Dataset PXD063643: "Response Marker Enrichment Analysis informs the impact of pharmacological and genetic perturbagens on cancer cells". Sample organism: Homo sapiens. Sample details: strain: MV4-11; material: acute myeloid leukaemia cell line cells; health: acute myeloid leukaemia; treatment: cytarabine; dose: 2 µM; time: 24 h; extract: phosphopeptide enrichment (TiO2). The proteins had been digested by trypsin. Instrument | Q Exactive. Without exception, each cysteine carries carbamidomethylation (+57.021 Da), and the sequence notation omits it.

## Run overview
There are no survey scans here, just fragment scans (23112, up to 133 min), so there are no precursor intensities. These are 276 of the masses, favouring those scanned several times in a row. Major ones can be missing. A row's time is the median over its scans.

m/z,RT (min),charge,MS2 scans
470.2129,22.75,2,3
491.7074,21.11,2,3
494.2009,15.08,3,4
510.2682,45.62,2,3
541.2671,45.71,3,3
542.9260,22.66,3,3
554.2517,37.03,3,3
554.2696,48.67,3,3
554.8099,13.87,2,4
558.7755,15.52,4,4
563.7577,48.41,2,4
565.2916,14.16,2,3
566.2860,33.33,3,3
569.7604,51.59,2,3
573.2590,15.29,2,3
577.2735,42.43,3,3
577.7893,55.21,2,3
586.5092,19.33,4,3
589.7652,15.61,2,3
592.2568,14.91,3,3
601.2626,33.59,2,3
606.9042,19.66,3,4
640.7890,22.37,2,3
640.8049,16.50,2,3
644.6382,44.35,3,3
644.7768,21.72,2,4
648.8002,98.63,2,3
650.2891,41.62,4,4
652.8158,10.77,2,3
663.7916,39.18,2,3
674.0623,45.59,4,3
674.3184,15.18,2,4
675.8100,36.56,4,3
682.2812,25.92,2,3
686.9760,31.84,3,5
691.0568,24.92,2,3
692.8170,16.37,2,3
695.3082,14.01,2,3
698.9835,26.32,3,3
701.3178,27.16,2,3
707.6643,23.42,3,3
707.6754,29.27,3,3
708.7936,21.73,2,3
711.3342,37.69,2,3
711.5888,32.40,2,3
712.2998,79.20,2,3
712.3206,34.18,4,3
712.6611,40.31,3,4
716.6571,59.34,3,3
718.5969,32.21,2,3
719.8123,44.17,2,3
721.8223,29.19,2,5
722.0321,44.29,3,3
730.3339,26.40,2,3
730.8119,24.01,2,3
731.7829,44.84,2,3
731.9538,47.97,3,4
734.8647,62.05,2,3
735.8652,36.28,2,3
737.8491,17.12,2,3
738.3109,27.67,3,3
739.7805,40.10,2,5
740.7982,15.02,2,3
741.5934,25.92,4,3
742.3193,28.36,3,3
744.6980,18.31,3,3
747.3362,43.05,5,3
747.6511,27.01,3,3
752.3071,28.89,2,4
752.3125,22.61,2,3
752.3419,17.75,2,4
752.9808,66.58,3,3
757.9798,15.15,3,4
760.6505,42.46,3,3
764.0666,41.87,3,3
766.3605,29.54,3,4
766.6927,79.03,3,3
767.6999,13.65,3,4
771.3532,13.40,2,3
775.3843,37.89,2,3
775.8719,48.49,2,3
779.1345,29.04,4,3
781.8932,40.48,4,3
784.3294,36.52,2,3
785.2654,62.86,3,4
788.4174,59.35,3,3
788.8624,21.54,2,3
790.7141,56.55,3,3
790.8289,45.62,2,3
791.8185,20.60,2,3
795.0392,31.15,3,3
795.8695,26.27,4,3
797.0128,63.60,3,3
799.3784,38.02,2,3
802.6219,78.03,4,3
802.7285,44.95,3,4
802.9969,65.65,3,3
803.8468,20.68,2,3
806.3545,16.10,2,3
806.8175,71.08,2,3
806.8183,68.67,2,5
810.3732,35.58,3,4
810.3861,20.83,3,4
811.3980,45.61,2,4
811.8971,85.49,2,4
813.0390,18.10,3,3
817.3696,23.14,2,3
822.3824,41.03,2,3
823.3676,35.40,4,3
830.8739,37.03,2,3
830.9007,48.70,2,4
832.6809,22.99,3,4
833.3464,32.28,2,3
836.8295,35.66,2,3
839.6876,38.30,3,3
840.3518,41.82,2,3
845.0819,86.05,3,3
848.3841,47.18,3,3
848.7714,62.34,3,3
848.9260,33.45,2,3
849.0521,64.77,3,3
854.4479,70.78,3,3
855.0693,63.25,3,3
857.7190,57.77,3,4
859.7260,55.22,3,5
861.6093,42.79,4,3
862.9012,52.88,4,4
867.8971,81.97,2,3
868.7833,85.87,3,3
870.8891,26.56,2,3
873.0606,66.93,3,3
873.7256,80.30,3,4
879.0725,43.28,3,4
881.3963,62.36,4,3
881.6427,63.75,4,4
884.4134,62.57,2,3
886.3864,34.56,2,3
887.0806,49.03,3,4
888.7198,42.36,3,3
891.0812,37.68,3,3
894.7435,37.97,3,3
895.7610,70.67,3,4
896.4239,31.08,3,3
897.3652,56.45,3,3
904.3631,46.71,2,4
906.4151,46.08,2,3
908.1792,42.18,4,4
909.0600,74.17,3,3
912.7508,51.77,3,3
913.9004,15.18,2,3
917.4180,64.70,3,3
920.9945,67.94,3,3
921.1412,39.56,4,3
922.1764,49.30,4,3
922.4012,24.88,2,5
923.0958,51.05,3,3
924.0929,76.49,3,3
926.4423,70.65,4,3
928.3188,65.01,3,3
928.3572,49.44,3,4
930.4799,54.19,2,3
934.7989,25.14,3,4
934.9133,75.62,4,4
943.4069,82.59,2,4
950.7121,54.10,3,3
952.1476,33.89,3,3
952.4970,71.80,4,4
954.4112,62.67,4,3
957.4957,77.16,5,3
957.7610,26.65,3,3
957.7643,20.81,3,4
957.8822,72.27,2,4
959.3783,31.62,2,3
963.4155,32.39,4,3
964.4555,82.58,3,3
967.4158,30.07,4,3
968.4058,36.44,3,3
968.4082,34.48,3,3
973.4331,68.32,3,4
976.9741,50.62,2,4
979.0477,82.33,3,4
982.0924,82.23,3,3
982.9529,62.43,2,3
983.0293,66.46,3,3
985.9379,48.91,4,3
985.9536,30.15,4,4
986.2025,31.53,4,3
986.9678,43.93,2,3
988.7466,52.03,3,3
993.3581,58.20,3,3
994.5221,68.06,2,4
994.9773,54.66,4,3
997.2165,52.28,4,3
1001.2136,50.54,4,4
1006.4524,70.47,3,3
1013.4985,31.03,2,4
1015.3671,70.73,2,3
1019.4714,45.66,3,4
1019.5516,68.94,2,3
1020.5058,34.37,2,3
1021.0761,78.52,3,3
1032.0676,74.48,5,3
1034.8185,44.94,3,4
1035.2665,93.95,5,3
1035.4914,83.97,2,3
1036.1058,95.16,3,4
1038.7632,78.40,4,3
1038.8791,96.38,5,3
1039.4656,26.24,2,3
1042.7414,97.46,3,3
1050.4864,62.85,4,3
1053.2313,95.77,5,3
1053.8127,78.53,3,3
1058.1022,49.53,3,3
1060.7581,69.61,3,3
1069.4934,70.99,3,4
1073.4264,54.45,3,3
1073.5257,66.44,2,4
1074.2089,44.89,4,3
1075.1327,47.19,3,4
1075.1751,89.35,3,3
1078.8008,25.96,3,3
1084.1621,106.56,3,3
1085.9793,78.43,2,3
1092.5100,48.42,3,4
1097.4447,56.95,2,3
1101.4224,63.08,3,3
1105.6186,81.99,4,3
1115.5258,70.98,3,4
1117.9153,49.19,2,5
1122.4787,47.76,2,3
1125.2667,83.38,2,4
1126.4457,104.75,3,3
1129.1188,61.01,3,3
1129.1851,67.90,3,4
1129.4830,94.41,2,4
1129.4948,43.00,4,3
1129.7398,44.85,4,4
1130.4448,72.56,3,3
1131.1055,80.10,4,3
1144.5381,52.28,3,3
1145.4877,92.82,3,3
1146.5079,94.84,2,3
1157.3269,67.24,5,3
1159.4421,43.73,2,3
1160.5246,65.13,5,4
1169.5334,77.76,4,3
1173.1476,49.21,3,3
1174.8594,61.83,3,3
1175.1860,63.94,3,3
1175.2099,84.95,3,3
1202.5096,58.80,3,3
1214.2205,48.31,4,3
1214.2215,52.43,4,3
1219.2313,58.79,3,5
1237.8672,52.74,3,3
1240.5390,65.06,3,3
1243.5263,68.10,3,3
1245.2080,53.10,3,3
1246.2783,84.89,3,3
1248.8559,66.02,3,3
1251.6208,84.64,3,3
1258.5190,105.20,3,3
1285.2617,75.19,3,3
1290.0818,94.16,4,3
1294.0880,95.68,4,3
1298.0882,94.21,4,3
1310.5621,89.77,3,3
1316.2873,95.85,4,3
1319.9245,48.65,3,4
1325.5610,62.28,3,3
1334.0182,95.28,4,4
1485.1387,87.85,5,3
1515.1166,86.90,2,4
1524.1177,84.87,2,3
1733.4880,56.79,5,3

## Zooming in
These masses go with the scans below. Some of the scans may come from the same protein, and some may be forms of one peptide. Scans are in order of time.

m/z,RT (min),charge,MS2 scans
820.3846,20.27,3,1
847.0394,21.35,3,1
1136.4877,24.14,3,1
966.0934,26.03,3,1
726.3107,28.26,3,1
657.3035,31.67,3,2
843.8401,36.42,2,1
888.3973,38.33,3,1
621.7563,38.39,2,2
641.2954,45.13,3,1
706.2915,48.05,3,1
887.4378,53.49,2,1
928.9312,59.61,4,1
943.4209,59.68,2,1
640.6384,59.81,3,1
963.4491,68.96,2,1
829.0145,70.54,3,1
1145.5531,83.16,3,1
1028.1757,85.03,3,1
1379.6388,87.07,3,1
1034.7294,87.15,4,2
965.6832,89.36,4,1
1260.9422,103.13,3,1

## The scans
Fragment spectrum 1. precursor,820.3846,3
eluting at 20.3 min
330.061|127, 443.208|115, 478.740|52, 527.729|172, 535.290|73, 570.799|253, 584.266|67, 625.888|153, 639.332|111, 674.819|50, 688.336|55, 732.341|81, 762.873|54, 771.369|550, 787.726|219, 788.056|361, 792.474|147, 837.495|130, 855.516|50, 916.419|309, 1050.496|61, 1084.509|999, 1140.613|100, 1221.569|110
Top hit: RHSAS[+79.9663]NLHALAHPAPSPGSCSPK, tentative; RHS[+79.9663]ASNLHALAHPAPSPGSCSPK, tentative
The peaks do not settle the modification site.
Fragment annotation (top candidate): 1084.51: y11; 788.06: p-H3PO4+++ isotope; 916.42: y9; 570.80: b11-H3PO4++; 787.73: p-H3PO4+++; 527.73: b9++; 639.33: b12-H3PO4++; 1221.57: y12; 1140.61: b11-H3PO4; 732.34: y7; 535.29: b10-H3PO4++; 584.27: b10++; 478.74: b9-H3PO4++

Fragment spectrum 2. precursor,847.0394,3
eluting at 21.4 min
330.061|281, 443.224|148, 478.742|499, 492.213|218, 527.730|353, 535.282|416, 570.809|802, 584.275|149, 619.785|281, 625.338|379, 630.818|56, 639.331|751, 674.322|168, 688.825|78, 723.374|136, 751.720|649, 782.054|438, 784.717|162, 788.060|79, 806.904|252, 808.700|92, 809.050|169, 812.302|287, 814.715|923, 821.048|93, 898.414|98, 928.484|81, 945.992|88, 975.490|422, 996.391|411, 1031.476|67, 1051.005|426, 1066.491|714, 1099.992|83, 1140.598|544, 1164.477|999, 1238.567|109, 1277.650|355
Top hit: RHSAS[+79.9663]NLHALAHPAPSPGSCS[+79.9663]PK, speculative; RHS[+79.9663]ASNLHALAHPAPSPGSCS[+79.9663]PK, speculative; RHSAS[+79.9663]NLHALAHPAPSPGS[+79.9663]CSPK, speculative; RHS[+79.9663]ASNLHALAHPAPSPGS[+79.9663]CSPK, speculative
The peaks do not settle the modification site.
Fragment annotation (top candidate): 1164.48: y11; 570.81: b11-H3PO4++; 639.33: b12-H3PO4++; 1066.49: y11-H3PO4; 1140.60: b11-H3PO4; 478.74: b9-H3PO4++; 535.28: b10-H3PO4++; 996.39: y9; 1277.65: b12-H3PO4; 527.73: b9++; 812.30: y7; 619.79: b11++; 492.21: b8++; 584.28: b10++; 443.22: b8-H3PO4++; 723.37: b14-H3PO4++; 1238.57: b11; 898.41: y9-H3PO4

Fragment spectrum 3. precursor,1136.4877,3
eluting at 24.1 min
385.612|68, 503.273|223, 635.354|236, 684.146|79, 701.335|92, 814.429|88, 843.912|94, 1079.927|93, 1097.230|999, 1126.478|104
Top hit: ENKLESLVLTHLS[+79.9663]RCDS[+79.9663]DLCEMNAGMPK, speculative; ENKLESLVLT[+79.9663]HLSRCDS[+79.9663]DLCEMNAGMPK, speculative; ENKLESLVLT[+79.9663]HLS[+79.9663]RCDSDLCEMNAGMPK, speculative
The peaks do not settle the modification site.
Fragment annotation (top candidate): 503.27: y5; 701.34: b6; 814.43: b7

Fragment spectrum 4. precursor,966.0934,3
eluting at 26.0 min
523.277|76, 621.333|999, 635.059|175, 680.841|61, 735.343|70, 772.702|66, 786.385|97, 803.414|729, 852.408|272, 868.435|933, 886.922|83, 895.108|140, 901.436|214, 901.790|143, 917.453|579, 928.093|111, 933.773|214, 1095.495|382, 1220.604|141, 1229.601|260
Top hit: MITNSLNHDS[+79.9663]PPST[+79.9663]PPRRPDTSTSK, tentative; MITNSLNHDS[+79.9663]PPS[+79.9663]TPPRRPDTSTSK, speculative
The peaks do not settle the modification site.
Fragment annotation (top candidate): 621.33: y11++; 803.41: y15-H3PO4++; 1095.50: b10-H3PO4; 852.41: y15++; 886.92: y16-H3PO4++; 523.28: y5; 735.34: y7

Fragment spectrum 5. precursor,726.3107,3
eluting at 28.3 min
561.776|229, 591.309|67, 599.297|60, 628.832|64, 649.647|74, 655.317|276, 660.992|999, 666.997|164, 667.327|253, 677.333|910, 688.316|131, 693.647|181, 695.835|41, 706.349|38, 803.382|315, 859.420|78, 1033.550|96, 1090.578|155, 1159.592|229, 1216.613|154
Top hit: NAHS[+79.9663]RLES[+79.9663]YRPDTDLSR, tentative; NAHSRLES[+79.9663]Y[+79.9663]RPDTDLSR, speculative; NAHS[+79.9663]RLESY[+79.9663]RPDTDLSR, speculative
The peaks do not settle the modification site.
Fragment annotation (top candidate): 803.38: y7; 561.78: y9++; 693.65: p-H3PO4+++; 688.32: y6-H2O; 591.31: y5; 706.35: y6

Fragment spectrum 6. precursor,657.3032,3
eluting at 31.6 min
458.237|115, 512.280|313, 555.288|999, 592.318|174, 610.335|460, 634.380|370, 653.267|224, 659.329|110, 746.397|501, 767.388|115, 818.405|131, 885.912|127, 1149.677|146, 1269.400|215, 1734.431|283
Top hit: RTLS[+79.9663]DPPS[+79.9663]PLPHGPPNK, speculative; RT[+79.9663]LSDPPS[+79.9663]PLPHGPPNK, speculative
The peaks do not settle the modification site.
Fragment annotation (top candidate): 555.29: b5-H3PO4; 746.40: y7; 610.34: y12-H3PO4++; 512.28: y5; 653.27: b5; 659.33: y12++

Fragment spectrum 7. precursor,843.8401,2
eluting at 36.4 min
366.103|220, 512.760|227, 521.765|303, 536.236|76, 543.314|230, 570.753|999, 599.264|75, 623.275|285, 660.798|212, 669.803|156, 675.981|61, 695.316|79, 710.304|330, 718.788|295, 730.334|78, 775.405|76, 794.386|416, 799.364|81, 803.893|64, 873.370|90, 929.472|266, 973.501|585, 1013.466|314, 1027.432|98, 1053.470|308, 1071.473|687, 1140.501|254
Top hit: YSPTS[+79.9663]PTYSPTT[+79.9663]PK, tentative; YSPTS[+79.9663]PTYS[+79.9663]PTTPK, speculative; YSPTS[+79.9663]PTYSPT[+79.9663]TPK, speculative
The peaks do not settle the modification site.
Fragment annotation (top candidate): 570.75: y10-H3PO4++; 1071.47: y9; 973.50: y9-H3PO4; 710.30: y6; 1053.47: y9-H2O; 718.79: y12++; 623.28: y5; 1140.50: y10-H3PO4; 366.10: int PTS[+79.9663]; 669.80: y12-H3PO4++; 873.37: y7; 536.24: y9++; 775.41: y7-H3PO4

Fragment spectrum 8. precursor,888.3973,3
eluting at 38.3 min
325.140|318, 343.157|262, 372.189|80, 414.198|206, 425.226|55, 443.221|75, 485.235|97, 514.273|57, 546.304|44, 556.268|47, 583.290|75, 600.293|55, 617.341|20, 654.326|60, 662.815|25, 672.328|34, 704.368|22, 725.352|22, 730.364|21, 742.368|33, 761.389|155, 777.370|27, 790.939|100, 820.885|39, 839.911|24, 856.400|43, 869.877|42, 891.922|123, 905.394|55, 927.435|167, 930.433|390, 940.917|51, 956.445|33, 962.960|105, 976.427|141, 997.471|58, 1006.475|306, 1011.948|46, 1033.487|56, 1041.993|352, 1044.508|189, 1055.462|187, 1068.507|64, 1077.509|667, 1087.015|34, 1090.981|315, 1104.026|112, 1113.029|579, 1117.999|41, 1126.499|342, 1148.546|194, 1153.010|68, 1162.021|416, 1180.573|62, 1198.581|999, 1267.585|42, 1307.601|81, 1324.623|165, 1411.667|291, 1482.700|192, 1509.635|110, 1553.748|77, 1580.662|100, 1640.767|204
Top hit: PVGRIECPSSPSFPRDIS[+79.9663]HECR, speculative; S[+79.9663]HESNAPGSAGGQASEKPREGTGKSR picked at isotope +1, speculative
Fragment annotation (top candidate): 1482.70: y12-H3PO4; 891.92: b16++; 1580.66: y12; 1180.57: b11; 1267.59: b12

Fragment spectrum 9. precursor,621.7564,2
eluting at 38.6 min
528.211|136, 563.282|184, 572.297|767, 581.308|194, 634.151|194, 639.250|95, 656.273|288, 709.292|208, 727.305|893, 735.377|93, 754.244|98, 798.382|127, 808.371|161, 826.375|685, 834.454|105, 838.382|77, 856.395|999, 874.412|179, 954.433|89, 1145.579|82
Top hit: not identified

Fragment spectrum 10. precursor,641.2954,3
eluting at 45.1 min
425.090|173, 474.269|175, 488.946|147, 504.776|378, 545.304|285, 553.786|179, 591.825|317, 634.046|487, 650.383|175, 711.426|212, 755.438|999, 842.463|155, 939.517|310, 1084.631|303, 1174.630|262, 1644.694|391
Top hit: AATESVPCS[+79.9663]PSPLAGEIR, fair; AATES[+79.9663]VPCSPSPLAGEIR, speculative
The peaks do not settle the modification site.
Fragment annotation (top candidate): 755.44: y7; 504.78: y10-H3PO4++; 939.52: y9; 545.30: y5; 474.27: y4; 425.09: int PCS[+79.9663]; 842.46: y8

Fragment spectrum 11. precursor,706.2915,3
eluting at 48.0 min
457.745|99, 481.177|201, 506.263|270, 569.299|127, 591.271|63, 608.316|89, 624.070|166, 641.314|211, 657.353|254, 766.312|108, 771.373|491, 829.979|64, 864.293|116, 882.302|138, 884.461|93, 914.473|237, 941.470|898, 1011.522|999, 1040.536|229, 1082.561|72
Top hit: RSDSAS[+79.9663]S[+79.9663]EPVGIYQGFEK, speculative; RSDS[+79.9663]ASS[+79.9663]EPVGIYQGFEK, speculative; RS[+79.9663]DSASS[+79.9663]EPVGIYQGFEK, speculative; RSDS[+79.9663]AS[+79.9663]SEPVGIYQGFEK, speculative
The peaks do not settle the modification site.
Fragment annotation (top candidate): 941.47: y8; 771.37: y6; 1040.54: y9; 882.30: b8-H3PO4; 569.30: y10++; 591.27: y5-NH3

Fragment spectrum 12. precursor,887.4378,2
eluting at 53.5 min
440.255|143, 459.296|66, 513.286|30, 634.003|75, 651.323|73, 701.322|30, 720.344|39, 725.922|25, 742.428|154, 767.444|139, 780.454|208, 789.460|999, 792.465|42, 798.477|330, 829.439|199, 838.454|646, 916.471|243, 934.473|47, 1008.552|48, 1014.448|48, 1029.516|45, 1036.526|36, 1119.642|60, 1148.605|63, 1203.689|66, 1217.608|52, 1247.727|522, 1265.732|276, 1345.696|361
Top hit: RTS[+79.9663]IISLT[+79.9663]PWKPSK, tentative; RT[+79.9663]SIISLT[+79.9663]PWKPSK, speculative; RTS[+79.9663]IIS[+79.9663]LTPWKPSK, speculative; RT[+79.9663]SIIS[+79.9663]LTPWKPSK, speculative
The peaks do not settle the modification site.
Fragment annotation (top candidate): 838.45: p-H3PO4++; 1345.70: b11-H3PO4; 742.43: y6; 440.26: b4-H3PO4; 651.32: b5; 459.30: y4; 1217.61: b10-H3PO4; 1014.45: b8-H2O; 934.47: b8-H3PO4; 720.34: b6-H2O; 1036.53: y8; 513.29: y9-H3PO4++

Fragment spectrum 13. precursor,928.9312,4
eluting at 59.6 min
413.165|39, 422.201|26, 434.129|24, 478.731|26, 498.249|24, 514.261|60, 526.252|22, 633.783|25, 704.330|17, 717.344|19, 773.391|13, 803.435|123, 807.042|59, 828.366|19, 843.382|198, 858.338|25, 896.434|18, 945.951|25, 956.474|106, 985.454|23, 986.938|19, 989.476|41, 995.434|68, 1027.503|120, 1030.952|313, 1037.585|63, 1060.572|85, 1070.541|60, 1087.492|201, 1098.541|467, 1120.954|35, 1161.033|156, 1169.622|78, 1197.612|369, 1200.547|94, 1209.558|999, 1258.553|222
Top hit: IRAEEEDLAAVPFLAS[+79.9663]DNEEEEDEKGNSGSLIR, good
Fragment annotation: 1209.56: y22-H3PO4++; 1098.54: b10; 1197.61: b11; 1030.95: y19-H3PO4++; 1258.55: y22++; 1087.49: y20-H3PO4++; 843.38: b7; 1161.03: y21-H3PO4++; 803.44: y8; 1027.50: b9; 956.47: b8; 1200.55: y32+++; 1060.57: y10; 1169.62: a11; 995.43: y18-H3PO4++; 514.26: b9++; 1070.54: a10; 422.20: b7++; 478.73: b8++; 717.34: y13++

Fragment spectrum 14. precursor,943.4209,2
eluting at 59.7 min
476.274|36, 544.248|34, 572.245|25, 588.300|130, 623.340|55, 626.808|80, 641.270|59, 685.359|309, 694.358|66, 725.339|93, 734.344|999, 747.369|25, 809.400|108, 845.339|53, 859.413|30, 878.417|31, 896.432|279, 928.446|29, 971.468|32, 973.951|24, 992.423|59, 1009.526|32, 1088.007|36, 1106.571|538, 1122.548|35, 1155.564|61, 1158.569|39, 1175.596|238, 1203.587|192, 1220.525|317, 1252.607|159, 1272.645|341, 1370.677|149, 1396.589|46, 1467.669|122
Top hit: EMASPPS[+79.9663]PLSGEFLDTK, firm
Fragment annotation: 734.34: y13++; 1106.57: y10; 1272.65: y12-H3PO4; 685.36: y13-H3PO4++; 896.43: y8; 1175.60: y11-H3PO4; 588.30: y11-H3PO4++; 1467.67: y13; 809.40: y7; 725.34: y13-H2O++; 623.34: y5; 476.27: y4; 1009.53: y9; 878.42: y8-H2O; 572.25: int PPS[+79.9663]PL

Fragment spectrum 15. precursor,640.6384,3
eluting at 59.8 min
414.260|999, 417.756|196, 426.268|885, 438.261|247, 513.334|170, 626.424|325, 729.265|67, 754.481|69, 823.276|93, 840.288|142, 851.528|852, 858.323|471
Top hit: ATNES[+79.9663]EDEIPQLVPIGK, tentative; AT[+79.9663]NESEDEIPQLVPIGK, speculative
The peaks do not settle the modification site.
Fragment annotation (top candidate): 426.27: y8++; 851.53: y8; 858.32: b8-H3PO4; 626.42: y6; 417.76: y8-NH3++; 513.33: y5; 754.48: y7; 729.27: b7-H3PO4

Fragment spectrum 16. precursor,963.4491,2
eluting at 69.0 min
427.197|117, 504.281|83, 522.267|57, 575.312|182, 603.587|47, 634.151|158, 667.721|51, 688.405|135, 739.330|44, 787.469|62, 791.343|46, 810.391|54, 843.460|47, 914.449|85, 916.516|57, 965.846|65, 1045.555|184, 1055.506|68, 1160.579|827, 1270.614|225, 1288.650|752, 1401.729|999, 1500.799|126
Top hit: GGS[+79.9663]GSVLQDEEVLASLER, fair; GGSGS[+79.9663]VLQDEEVLASLER, speculative
The peaks do not settle the modification site.
Fragment annotation (top candidate): 1401.73: y12; 1160.58: y10; 1288.65: y11; 1270.61: y11-H2O; 1045.56: y9; 575.31: y5; 688.41: y6; 1500.80: y13; 427.20: b6-H3PO4; 914.45: p-H3PO4++; 504.28: y4; 787.47: y7; 916.52: y8

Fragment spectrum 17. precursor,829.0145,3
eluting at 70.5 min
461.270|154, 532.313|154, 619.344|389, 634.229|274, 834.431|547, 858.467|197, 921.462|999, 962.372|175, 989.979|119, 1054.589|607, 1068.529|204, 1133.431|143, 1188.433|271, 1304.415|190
Top hit: GLFS[+79.9663]DEEDSEDLFSSQSASNLK, tentative; GLFSDEEDS[+79.9663]EDLFSSQSASNLK, tentative
The peaks do not settle the modification site.
Fragment annotation (top candidate): 921.46: y9; 834.43: y8; 619.34: y6; 1068.53: y10; 1304.42: b11; 962.37: b9-H3PO4; 461.27: y4; 532.31: y5

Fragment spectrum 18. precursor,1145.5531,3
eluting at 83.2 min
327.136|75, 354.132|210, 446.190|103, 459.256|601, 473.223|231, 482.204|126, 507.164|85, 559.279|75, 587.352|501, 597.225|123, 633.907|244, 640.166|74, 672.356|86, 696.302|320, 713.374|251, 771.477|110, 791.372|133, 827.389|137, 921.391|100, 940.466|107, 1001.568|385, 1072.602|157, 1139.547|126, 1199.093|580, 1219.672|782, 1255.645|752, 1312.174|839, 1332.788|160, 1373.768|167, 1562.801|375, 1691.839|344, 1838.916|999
Top hit: SSS[+79.9663]QQDVILTTQDIFEDDIFATEAIKPSQK, tentative; SS[+79.9663]SQQDVILTTQDIFEDDIFATEAIKPSQK, speculative; S[+79.9663]SSQQDVILTTQDIFEDDIFATEAIKPSQK, speculative
The peaks do not settle the modification site.
Fragment annotation (top candidate): 1838.92: y16; 1312.17: y23++; 1219.67: y11; 1255.65: y22++; 459.26: y4; 1199.09: y21++; 587.35: y5; 1001.57: y9; 1562.80: y14; 1691.84: y15; 1072.60: y10; 827.39: b8-H3PO4; 1139.55: p-H2O+++; 771.48: y7; 940.47: b9-H3PO4; 446.19: int TTQD

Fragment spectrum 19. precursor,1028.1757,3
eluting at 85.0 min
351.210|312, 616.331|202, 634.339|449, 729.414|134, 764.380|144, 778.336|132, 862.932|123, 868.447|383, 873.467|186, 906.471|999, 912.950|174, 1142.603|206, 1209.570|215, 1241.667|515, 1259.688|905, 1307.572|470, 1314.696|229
Top hit: KVDSSVLGSLSSVPLTGFSFS[+79.9663]PGNSSLFGK picked at isotope +1, tentative
Fragment annotation: 906.47: y9; 1259.69: b13; 1241.67: b13-H2O; 1307.57: y12; 1142.60: b12-H2O; 616.33: b6; 873.47: b9; 729.41: b7; 862.93: y17-H3PO4++

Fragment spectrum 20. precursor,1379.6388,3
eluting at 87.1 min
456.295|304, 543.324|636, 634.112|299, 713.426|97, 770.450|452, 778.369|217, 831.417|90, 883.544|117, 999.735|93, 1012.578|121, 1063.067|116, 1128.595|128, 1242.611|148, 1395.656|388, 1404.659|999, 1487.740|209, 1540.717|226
Top hit: AGSSSLTQVTDLAPSLHDLDNIFDNS[+79.9663]DDDELGAVSPALR picked at isotope +1, tentative; AGSSSLTQVTDLAPS[+79.9663]LHDLDNIFDNSDDDELGAVSPALR picked at isotope +1, speculative
The peaks do not settle the modification site.
Fragment annotation (top candidate): 543.32: y5; 770.45: y8; 456.30: y4; 1540.72: y15-H3PO4; 1242.61: y12; 1012.58: y10; 883.54: y9; 713.43: y7; 831.42: b9

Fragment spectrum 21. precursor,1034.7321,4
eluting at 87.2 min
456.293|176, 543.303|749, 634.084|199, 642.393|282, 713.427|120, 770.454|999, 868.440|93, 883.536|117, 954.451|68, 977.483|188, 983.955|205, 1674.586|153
Top hit: AGSSSLTQVTDLAPSLHDLDNIFDNS[+79.9663]DDDELGAVSPALR, speculative; AGSSS[+79.9663]LTQVTDLAPSLHDLDNIFDNSDDDELGAVSPALR, speculative; AGSS[+79.9663]SLTQVTDLAPSLHDLDNIFDNSDDDELGAVSPALR, speculative; AGSSSLTQVTDLAPS[+79.9663]LHDLDNIFDNSDDDELGAVSPALR, speculative
The peaks do not settle the modification site.
Fragment annotation (top candidate): 770.45: y8; 642.39: y6; 456.29: y4; 713.43: y7; 883.54: y9

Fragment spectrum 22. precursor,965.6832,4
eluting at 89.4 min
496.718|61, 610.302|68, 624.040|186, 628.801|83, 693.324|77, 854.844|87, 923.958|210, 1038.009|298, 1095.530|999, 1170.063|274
Top hit: NRPEERPTFEYIQSVLDDFYTATES[+79.9663]QYQQQP, speculative; NRPEERPTFEYIQSVLDDFYTATESQY[+79.9663]QQQP, speculative; NRPEERPTFEYIQSVLDDFYTAT[+79.9663]ESQYQQQP, speculative; NRPEERPTFEYIQSVLDDFYT[+79.9663]ATESQYQQQP, speculative
The peaks do not settle the modification site.
Fragment annotation (top candidate): 1095.53: b18++; 1038.01: b17++; 923.96: b15++; 628.80: b10++

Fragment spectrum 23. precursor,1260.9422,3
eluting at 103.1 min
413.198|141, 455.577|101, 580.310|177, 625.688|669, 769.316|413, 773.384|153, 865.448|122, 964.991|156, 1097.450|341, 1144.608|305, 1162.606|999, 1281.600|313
Top hit: HLLSEPSTPLSPPGPGDVFFPSLDPVPDS[+79.9663]PNFEVI, tentative
Fragment annotation: 1162.61: b11; 1097.45: y9; 1144.61: b11-H2O; 580.31: b5; 964.99: b19++; 865.45: b8

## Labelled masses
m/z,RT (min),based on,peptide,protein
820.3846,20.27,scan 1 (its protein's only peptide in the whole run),RHSAS[+79.9663]NLHALAHPAPSPGSCSPK (site uncertain),ZFP36L2 (rests on one peptide)
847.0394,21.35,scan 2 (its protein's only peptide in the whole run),RHSAS[+79.9663]NLHALAHPAPSPGSCS[+79.9663]PK (site uncertain),ZFP36L2 (rests on one peptide)
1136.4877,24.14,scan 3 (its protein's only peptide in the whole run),ENKLESLVLTHLS[+79.9663]RCDS[+79.9663]DLCEMNAGMPK (only a guess),"ANKRD12, if the peptide is right (rests on one peptide)"
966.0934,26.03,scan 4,MITNSLNHDS[+79.9663]PPST[+79.9663]PPRRPDTSTSK (only a guess),"C19orf47, if the peptide is right"
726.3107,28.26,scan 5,NAHS[+79.9663]RLES[+79.9663]YRPDTDLSR (site uncertain),CCNY
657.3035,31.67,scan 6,RTLS[+79.9663]DPPS[+79.9663]PLPHGPPNK (only a guess),"ASAP1, if the peptide is right"
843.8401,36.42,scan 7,YSPTS[+79.9663]PTYSPTT[+79.9663]PK (site uncertain),POLR2A
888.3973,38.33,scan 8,PVGRIECPSSPSFPRDIS[+79.9663]HECR (only a guess),-
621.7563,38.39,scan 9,no label,-
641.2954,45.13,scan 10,AATESVPCS[+79.9663]PSPLAGEIR (site uncertain),C19orf47
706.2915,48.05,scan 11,RSDSAS[+79.9663]S[+79.9663]EPVGIYQGFEK (only a guess),"PRKCD, if the peptide is right"
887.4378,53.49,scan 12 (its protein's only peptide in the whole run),RTS[+79.9663]IISLT[+79.9663]PWKPSK (site uncertain),EVI2B (rests on one peptide)
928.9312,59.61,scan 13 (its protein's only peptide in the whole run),IRAEEEDLAAVPFLAS[+79.9663]DNEEEEDEKGNSGSLIR,HERC2 (rests on one peptide)
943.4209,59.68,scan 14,EMASPPS[+79.9663]PLSGEFLDTK,LILRB4 (or a close relative)
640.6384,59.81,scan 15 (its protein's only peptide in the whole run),ATNES[+79.9663]EDEIPQLVPIGK (site uncertain),RSL1D1 (rests on one peptide)
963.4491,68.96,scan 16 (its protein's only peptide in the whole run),GGS[+79.9663]GSVLQDEEVLASLER (site uncertain),UBAP1 (rests on one peptide)
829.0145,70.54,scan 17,GLFS[+79.9663]DEEDSEDLFSSQSASNLK (site uncertain),WASHC2C
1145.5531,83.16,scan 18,SSS[+79.9663]QQDVILTTQDIFEDDIFATEAIKPSQK (site uncertain),WASHC2C
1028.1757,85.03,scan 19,KVDSSVLGSLSSVPLTGFSFS[+79.9663]PGNSSLFGK picked at isotope +1 (uncertain),"NUP50, if the peptide is right"
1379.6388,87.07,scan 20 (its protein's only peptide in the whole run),AGSSSLTQVTDLAPSLHDLDNIFDNS[+79.9663]DDDELGAVSPALR picked at isotope +1 (only a guess),"MED13L, if the peptide is right (rests on one peptide)"
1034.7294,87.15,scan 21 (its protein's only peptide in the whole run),AGSSSLTQVTDLAPSLHDLDNIFDNS[+79.9663]DDDELGAVSPALR (only a guess),"MED13L, if the peptide is right (rests on one peptide)"
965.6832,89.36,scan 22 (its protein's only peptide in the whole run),NRPEERPTFEYIQSVLDDFYTATES[+79.9663]QYQQQP (only a guess),"HCK, if the peptide is right (rests on one peptide)"
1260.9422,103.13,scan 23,HLLSEPSTPLSPPGPGDVFFPSLDPVPDS[+79.9663]PNFEVI (uncertain),"VSIR, if the peptide is right"

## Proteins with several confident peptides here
- Scans 17 and 18: 2 peptides of WASH complex subunit 2C (WASHC2C, Q9Y4E1). These scans cover residues 536-557 and 1221-1250 of its 1341 residues.